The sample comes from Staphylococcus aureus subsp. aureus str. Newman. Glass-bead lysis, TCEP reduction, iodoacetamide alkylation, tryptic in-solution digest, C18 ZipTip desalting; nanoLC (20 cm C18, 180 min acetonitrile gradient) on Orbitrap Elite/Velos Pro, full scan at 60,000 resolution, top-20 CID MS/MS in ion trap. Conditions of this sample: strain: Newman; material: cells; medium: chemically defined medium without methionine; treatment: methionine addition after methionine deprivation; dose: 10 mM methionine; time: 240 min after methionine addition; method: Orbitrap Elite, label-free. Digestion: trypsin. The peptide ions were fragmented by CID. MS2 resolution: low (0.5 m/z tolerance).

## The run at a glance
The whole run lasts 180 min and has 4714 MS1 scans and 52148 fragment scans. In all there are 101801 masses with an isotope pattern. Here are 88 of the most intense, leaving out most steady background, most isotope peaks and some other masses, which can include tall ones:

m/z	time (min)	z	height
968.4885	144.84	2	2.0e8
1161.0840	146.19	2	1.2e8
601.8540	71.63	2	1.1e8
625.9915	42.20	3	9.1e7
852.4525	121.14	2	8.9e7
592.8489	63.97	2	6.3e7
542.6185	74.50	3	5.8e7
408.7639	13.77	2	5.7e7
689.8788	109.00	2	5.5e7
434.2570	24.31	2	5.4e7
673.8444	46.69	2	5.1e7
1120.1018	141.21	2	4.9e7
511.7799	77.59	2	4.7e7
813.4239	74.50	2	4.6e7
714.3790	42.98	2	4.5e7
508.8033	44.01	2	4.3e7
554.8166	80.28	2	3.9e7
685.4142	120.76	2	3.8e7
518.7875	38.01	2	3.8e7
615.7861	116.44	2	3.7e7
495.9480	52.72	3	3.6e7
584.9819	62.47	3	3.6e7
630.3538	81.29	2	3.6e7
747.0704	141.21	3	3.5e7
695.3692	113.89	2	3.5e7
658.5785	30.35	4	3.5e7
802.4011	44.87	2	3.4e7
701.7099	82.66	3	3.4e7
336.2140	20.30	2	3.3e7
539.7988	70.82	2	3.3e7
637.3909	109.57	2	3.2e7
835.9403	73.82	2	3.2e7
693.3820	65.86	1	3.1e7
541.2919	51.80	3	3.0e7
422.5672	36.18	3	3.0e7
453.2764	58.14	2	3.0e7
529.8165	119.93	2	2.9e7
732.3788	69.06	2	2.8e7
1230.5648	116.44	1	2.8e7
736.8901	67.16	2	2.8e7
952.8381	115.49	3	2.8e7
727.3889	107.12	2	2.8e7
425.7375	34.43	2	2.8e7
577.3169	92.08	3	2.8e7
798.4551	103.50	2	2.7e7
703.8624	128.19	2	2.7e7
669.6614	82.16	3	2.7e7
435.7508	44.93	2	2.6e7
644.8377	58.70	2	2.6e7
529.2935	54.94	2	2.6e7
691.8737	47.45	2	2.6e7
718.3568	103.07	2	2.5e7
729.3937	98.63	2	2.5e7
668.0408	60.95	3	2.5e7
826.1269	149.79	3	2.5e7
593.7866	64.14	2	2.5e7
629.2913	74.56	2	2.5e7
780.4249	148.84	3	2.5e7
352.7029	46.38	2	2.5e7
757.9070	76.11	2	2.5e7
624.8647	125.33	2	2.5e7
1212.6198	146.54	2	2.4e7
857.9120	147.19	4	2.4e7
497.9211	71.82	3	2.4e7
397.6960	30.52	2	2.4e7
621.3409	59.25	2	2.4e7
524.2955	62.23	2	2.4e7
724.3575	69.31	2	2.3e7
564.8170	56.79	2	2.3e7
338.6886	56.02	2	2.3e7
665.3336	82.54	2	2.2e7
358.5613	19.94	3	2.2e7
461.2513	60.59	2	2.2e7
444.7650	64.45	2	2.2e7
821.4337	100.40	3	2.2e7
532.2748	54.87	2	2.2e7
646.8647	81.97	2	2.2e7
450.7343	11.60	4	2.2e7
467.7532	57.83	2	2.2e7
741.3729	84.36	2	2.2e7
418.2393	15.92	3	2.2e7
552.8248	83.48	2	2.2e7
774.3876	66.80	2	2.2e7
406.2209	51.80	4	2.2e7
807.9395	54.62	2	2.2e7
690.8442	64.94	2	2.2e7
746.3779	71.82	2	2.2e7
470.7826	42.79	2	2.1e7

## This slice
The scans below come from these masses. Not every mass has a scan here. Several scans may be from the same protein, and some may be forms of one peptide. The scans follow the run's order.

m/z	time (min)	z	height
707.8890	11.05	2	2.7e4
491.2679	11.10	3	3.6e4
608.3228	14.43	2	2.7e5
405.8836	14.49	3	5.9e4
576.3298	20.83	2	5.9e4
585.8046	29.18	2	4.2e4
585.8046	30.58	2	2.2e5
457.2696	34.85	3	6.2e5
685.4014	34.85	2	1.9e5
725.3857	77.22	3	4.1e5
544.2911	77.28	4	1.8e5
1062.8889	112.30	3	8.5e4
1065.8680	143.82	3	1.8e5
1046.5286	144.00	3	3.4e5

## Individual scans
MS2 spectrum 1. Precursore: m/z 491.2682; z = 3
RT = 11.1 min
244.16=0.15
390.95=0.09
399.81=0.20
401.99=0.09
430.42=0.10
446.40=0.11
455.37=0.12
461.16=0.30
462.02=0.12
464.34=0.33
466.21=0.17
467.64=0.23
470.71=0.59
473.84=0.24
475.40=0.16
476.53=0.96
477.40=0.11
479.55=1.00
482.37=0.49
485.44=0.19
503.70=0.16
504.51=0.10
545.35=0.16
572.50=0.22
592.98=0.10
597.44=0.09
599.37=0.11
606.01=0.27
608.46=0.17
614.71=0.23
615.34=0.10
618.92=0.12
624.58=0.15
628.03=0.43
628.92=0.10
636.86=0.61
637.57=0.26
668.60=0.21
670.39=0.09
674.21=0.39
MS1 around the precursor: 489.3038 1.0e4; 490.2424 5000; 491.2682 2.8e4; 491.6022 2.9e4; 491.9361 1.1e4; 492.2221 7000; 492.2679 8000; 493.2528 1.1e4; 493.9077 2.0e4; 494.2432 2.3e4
Potential peptides:
#1 AKEHFK[+57.0215]EVTTPK - possible
#2 AKEH[+57.0215]FKEVTTPK - unlikely
Localization is not certain.
From: Aminotransferase, class V (NWMN_1616, A0A0H3K8Z8), if the peptide is right
Fragment ions (best match):
- 636.86: y10^2
- 674.21: y6
- 464.34: b7^2
- 614.71: b10^2
- 572.50: y9^2
- 399.81: b6^2
- 485.44: precursor-18^3
- 466.21: b4
- 545.35: y5
- 503.70: y8^2
- 244.16: y2
- 446.40: y4
- 430.42: y7^2

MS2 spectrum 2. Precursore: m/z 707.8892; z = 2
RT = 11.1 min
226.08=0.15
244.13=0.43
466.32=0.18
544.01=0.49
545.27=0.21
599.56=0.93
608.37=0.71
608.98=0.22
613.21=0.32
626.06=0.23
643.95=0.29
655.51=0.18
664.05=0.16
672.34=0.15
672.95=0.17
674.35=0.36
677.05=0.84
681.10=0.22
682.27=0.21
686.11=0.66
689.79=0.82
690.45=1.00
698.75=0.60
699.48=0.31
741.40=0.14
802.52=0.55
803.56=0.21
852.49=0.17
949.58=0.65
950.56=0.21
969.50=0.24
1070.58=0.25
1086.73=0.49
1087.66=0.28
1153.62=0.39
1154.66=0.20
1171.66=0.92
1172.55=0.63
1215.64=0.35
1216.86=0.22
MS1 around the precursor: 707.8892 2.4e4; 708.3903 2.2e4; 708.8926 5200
Potential peptides:
#1 AKEHFKEVTTPK - confident
From: Aminotransferase, class V (NWMN_1616, A0A0H3K8Z8)
Fragment ions:
- 1171.66: b10
- 608.37: y10^2
- 949.58: y8
- 1172.55: b10 isotope
- 698.75: precursor-18^2
- 802.52: y7
- 544.01: y9^2
- 1086.73: y9
- 244.13: y2
- 1153.62: b10-18
- 674.35: y6
- 1215.64: y10
- 613.21: b5
- 1087.66: y9 isotope
- 1070.58: b9
- 969.50: b8
- 545.27: y5
- 950.56: y8 isotope
- 803.56: y7 isotope
- 1154.66: b10-18 isotope
- 466.32: b4
- 852.49: b7-18
- 226.08: y2-18
- 672.34: y11^2
- 741.40: b6

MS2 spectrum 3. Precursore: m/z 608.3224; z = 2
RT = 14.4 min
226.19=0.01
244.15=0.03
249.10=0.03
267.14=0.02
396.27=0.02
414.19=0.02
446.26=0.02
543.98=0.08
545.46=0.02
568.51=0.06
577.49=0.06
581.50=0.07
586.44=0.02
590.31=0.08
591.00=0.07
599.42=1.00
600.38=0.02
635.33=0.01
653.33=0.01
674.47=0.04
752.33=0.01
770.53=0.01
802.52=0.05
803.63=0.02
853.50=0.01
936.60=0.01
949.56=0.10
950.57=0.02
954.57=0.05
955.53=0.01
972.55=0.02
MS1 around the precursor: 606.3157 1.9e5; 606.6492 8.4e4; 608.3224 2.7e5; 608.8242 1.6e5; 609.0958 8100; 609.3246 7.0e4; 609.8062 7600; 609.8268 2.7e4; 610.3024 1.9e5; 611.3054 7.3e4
Compared with scan 2, this peptide measures about 199.13 Da lighter. Shared peaks include that scan's y2, y5, y6, y7, y8 and y9^2. Moved by the same mass: scan 2's b4 to 267.14 (b2 here), b5 to 414.19 (b3 here), b10 to 972.55 (b8 here).
Potential peptides:
#1 EHFKEVTTPK - confident
From: Aminotransferase, class V (NWMN_1616, A0A0H3K8Z8)
Fragment ions:
- 599.42: precursor-18^2
- 949.56: y8
- 543.98: y9^2
- 802.52: y7
- 954.57: b8-18
- 674.47: y6
- 249.10: b2-18
- 244.15: y2
- 545.46: y5
- 950.57: y8 isotope
- 972.55: b8
- 414.19: b3
- 267.14: b2
- 803.63: y7 isotope
- 446.26: y4
- 653.33: b5-18
- 226.19: y2-18

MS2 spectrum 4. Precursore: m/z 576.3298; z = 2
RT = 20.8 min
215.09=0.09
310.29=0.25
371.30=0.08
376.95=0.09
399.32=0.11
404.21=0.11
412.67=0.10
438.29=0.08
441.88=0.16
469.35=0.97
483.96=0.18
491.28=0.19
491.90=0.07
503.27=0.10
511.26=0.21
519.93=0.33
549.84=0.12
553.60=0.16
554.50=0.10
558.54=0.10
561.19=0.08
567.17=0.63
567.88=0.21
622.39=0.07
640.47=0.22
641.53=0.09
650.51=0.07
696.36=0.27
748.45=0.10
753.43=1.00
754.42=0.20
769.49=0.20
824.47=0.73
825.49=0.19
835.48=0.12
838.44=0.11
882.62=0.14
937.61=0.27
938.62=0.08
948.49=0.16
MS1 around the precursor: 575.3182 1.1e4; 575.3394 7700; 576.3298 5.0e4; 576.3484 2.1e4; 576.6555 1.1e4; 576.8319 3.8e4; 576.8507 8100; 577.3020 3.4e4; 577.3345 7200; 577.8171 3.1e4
Potential peptides:
#1 ITIAGGQGHLK[+57.0215] - unlikely
#2 ITIAGGQGH[+57.0215]LK - unlikely
Localization is not certain.
From: Aminotransferase, class V (NWMN_1616, A0A0H3K8Z8), if the peptide is right
Fragment ions (best match):
- 753.43: y7
- 469.35: y9^2
- 824.47: y8
- 567.17: precursor-18^2
- 519.93: y10^2
- 696.36: y6
- 937.61: y9
- 310.29: b3-18
- 511.26: y4
- 754.42: y7 isotope
- 825.49: y8 isotope
- 948.49: b10
- 835.48: b9
- 399.32: b4
- 412.67: y8^2
- 215.09: b2
- 438.29: b5-18
- 938.62: y9 isotope
- 371.30: a4
- 622.39: y5-17

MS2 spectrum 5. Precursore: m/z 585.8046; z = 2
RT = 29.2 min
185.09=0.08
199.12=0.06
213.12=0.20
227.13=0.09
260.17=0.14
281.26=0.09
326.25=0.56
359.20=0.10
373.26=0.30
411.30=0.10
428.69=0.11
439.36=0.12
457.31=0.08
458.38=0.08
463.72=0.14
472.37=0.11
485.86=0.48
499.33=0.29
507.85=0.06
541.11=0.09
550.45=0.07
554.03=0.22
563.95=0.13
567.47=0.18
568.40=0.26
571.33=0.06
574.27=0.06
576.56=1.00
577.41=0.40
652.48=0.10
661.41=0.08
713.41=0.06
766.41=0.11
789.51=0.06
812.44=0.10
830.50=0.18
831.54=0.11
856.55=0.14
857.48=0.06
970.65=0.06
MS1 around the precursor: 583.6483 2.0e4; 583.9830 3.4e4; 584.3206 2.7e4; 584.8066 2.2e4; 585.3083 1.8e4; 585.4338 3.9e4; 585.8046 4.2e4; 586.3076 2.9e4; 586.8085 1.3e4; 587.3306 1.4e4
Potential peptides:
#1 AEGFNH[+57.0215]VIAR - probable
From: Aminotransferase, class V (NWMN_1616, A0A0H3K8Z8)
Fragment ions:
- 576.56: precursor-18^2
- 485.86: y8^2
- 766.41: y6
- 359.20: y3
- 812.44: b7
- 652.48: y5
- 458.38: y4
- 457.31: y7^2
- 550.45: y9^2
- 970.65: y8
- 713.41: b6

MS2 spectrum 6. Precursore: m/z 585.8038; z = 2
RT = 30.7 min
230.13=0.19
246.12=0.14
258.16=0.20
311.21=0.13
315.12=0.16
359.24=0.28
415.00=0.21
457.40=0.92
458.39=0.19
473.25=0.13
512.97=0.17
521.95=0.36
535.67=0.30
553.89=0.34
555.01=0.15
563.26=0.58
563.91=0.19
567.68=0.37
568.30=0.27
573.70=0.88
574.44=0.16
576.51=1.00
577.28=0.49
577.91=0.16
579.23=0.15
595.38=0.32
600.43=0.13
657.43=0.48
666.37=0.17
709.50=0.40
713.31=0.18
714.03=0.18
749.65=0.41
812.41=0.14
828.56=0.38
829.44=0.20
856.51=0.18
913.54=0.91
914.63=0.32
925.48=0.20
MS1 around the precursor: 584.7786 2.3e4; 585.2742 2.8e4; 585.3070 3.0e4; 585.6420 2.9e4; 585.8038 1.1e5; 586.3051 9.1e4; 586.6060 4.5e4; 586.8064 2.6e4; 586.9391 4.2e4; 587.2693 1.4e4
The same precursor as scan 5, but 2 min later. A modification may sit on another residue here, which would move the fragments between the two sites. The peaks in common include that scan's b6, b7, y3 and y4.
Potential peptides:
#1 [+57.0215]-AEGFNHVIAR - probable
From: Aminotransferase, class V (NWMN_1616, A0A0H3K8Z8)
Fragment ions:
- 457.40: y8^2
- 913.54: y8
- 709.50: y6
- 521.95: y9^2
- 595.38: y5
- 914.63: y8 isotope
- 359.24: y3
- 258.16: b2
- 925.48: b8
- 458.39: y4
- 230.13: a2
- 856.51: y7
- 713.31: b6
- 512.97: y9-18^2
- 315.12: b3
- 812.41: b7
- 246.12: y2

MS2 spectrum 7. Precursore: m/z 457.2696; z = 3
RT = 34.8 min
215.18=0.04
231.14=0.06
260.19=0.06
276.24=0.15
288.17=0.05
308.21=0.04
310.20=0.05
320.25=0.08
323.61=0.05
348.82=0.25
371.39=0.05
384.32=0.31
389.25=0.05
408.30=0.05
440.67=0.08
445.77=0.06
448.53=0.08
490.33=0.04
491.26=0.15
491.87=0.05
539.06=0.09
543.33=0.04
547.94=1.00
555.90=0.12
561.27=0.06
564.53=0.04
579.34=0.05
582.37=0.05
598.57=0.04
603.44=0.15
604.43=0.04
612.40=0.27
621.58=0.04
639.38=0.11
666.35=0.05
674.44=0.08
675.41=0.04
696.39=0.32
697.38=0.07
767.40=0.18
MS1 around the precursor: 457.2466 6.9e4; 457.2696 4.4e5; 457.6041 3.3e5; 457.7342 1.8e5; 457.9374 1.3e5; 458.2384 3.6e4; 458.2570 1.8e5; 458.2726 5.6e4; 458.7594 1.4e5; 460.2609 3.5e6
Potential peptides:
#1 FKITIAGGQGHLK - confident
From: Aminotransferase, class V (NWMN_1616, A0A0H3K8Z8)
Fragment ions:
- 547.94: y11^2
- 696.39: y7
- 384.32: y8^2
- 348.82: y7^2
- 767.40: y8
- 491.26: y10^2
- 603.44: b5
- 276.24: b2
- 555.90: b11^2
- 639.38: y6
- 539.06: y11-18^2
- 440.67: y9^2
- 674.44: b6
- 320.25: y6^2
- 697.38: y7 isotope
- 260.19: y2
- 389.25: b3
- 582.37: y5
- 604.43: b5 isotope
- 490.33: b4
- 675.41: b6 isotope

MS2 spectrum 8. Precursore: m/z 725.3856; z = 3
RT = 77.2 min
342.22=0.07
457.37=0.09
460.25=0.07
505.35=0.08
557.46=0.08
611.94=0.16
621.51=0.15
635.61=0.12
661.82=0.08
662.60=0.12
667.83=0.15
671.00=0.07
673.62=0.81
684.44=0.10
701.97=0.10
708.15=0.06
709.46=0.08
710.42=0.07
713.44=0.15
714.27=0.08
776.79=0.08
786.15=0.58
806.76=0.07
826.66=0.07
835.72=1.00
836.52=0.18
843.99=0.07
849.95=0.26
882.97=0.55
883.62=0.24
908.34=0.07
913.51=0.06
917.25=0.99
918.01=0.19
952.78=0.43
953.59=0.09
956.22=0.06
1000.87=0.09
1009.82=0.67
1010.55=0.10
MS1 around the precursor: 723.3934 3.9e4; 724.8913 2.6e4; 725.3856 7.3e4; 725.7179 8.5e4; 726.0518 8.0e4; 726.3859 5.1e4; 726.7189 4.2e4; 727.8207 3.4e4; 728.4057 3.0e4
Against scan 6, this peptide measures about 1003.54 Da heavier. Shared peaks include that scan's y6, y8 and y8^2.
Potential peptides:
#1 GVNAYVETVKAEGFNHVIAR - confident
From: Aminotransferase, class V (NWMN_1616, A0A0H3K8Z8)
Fragment ions:
- 835.72: y15^2
- 917.25: y16^2
- 673.62: y18^3
- 1009.82: y18^2
- 786.15: y14^2
- 952.78: y17^2
- 849.95: b16-18^2
- 611.94: y16^3
- 621.51: y11^2
- 635.61: y17^3
- 457.37: y8^2
- 557.46: y10^2 or y15^3
- 709.46: y6
- 505.35: b5
- 671.00: y12^2
- 826.66: y15-18^2
- 913.51: y8
- 956.22: b18-18^2

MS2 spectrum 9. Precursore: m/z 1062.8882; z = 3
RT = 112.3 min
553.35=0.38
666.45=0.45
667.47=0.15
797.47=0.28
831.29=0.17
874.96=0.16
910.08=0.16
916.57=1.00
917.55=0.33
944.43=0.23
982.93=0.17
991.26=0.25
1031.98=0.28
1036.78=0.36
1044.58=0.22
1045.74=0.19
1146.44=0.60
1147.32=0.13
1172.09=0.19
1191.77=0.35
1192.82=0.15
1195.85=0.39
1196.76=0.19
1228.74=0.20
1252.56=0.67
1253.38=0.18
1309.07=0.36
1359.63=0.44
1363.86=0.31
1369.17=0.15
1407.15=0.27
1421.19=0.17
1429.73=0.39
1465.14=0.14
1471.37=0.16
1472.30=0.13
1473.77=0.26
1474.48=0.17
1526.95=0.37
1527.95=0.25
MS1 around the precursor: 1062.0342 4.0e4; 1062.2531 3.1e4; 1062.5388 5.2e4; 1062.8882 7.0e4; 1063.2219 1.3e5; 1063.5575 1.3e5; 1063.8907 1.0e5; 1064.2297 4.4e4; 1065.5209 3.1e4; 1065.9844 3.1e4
Potential peptides:
#1 [+57.0215]-ALDLTLLVNDKDASPTVTAFKPNTNDEVK - possible
#2 ALD[+57.0215]LTLLVNDKDASPTVTAFKPNTNDEVK - unlikely
Localization is not certain.
From: Aminotransferase, class V (NWMN_1616, A0A0H3K8Z8), if the peptide is right
Fragment ions (best match):
- 916.57: y8
- 1252.56: y23^2
- 1146.44: y21^2
- 1359.63: y25^2
- 1195.85: y22^2
- 553.35: b5-18
- 1526.95: b14
- 1309.07: y24^2
- 1191.77: y10
- 917.55: y8 isotope
- 1363.86: y12
- 1031.98: y19^2
- 797.47: b7
- 1407.15: b26^2 or y26-18^2
- 1527.95: b14 isotope
- 944.43: y26^3
- 1044.58: y9
- 982.93: y27^3
- 831.29: y15^2
- 1471.37: b27^2
- 910.08: y17^2
- 1192.82: y10 isotope

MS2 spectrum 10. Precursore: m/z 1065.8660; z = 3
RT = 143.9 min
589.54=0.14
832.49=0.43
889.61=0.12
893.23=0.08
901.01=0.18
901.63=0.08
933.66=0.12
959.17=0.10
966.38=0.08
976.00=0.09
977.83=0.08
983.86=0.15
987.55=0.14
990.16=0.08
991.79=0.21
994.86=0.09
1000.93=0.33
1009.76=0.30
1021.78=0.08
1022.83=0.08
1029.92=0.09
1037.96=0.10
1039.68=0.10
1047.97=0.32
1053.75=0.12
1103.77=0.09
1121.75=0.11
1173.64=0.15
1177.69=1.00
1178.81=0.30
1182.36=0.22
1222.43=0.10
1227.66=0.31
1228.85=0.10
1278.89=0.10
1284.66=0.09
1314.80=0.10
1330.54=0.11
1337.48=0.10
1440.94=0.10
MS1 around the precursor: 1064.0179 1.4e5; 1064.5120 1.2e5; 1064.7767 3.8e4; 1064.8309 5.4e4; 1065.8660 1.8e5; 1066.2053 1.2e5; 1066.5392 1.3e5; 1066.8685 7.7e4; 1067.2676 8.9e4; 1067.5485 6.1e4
Potential peptides:
#1 FYLDLNK[+58.0055]YISSQADNSTPFTPNVSLFR - unlikely
From: Aminotransferase, class V (NWMN_1616, A0A0H3K8Z8), if the peptide is right
Fragment ions:
- 1177.69: y10
- 832.49: y7
- 1009.76: b17^2
- 1178.81: y10 isotope
- 1173.64: b20-18^2
- 589.54: y10^2
- 933.66: y8
- 1278.89: y11
- 1222.43: b21-18^2

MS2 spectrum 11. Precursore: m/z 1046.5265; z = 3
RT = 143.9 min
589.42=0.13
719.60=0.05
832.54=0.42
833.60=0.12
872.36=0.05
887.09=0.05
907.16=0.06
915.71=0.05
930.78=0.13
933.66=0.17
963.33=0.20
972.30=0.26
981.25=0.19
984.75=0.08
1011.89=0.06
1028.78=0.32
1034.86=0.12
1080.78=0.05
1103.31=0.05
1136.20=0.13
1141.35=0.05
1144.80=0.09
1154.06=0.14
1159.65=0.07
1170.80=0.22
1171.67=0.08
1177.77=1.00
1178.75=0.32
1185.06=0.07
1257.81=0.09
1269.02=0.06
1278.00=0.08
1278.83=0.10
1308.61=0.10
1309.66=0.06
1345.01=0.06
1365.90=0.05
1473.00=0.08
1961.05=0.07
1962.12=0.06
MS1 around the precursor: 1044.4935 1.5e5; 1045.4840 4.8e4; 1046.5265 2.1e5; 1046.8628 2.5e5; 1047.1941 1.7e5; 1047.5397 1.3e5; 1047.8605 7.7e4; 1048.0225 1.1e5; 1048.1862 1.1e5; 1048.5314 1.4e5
Potential peptides:
#1 FYLDLNKYISSQADNSTPFTPNVSLFR - probable
From: Aminotransferase, class V (NWMN_1616, A0A0H3K8Z8)
Fragment ions:
- 1177.77: y10
- 832.54: y7
- 1178.75: y10 isotope
- 972.30: b17-18^2
- 1170.80: b9
- 981.25: b17^2
- 933.66: y8
- 589.42: y10^2
- 930.78: b16^2
- 1308.61: b23^2
- 1278.83: y11
- 1144.80: b20-18^2
- 1257.81: b10
- 1171.67: b9 isotope
- 984.75: y18^2
- 1473.00: b12
- 1159.65: y10-18
- 1961.05: b17
- 1962.12: b17 isotope
- 1345.01: b11
- 915.71: y8-18
- 1103.31: b19^2
- 1080.78: y9
- 1365.90: y12
- 887.09: b15^2

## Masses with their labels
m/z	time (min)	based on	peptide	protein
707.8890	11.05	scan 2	AKEHFKEVTTPK	Aminotransferase, class V (A0A0H3K8Z8)
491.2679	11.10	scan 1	AKEHFK[+57.0215]EVTTPK (only a guess)	Aminotransferase, class V (A0A0H3K8Z8), if the peptide is right
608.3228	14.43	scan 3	EHFKEVTTPK	Aminotransferase, class V (A0A0H3K8Z8)
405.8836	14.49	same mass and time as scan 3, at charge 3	EHFKEVTTPK	Aminotransferase, class V (A0A0H3K8Z8)
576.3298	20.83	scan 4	ITIAGGQGHLK[+57.0215] (only a guess)	Aminotransferase, class V (A0A0H3K8Z8), if the peptide is right
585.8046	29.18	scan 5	AEGFNH[+57.0215]VIAR	Aminotransferase, class V (A0A0H3K8Z8)
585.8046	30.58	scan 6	[+57.0215]-AEGFNHVIAR	Aminotransferase, class V (A0A0H3K8Z8)
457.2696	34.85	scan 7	FKITIAGGQGHLK	Aminotransferase, class V (A0A0H3K8Z8)
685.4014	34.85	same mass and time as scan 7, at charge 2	FKITIAGGQGHLK	Aminotransferase, class V (A0A0H3K8Z8)
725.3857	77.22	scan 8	GVNAYVETVKAEGFNHVIAR	Aminotransferase, class V (A0A0H3K8Z8)
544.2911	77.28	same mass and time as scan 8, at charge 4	GVNAYVETVKAEGFNHVIAR	Aminotransferase, class V (A0A0H3K8Z8)
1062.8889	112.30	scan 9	[+57.0215]-ALDLTLLVNDKDASPTVTAFKPNTNDEVK (uncertain)	Aminotransferase, class V (A0A0H3K8Z8), if the peptide is right
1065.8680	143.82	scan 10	FYLDLNK[+58.0055]YISSQADNSTPFTPNVSLFR (only a guess)	Aminotransferase, class V (A0A0H3K8Z8), if the peptide is right
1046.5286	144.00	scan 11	FYLDLNKYISSQADNSTPFTPNVSLFR	Aminotransferase, class V (A0A0H3K8Z8)

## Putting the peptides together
- Scans 2, 3, 5, 6, 7, 8 and 11: 6 peptides of Aminotransferase, class V (NWMN_1616, A0A0H3K8Z8). These scans cover residues 212-270 and 322-334 of its 386 residues. Scans 1, 4, 9 and 10 may belong here too.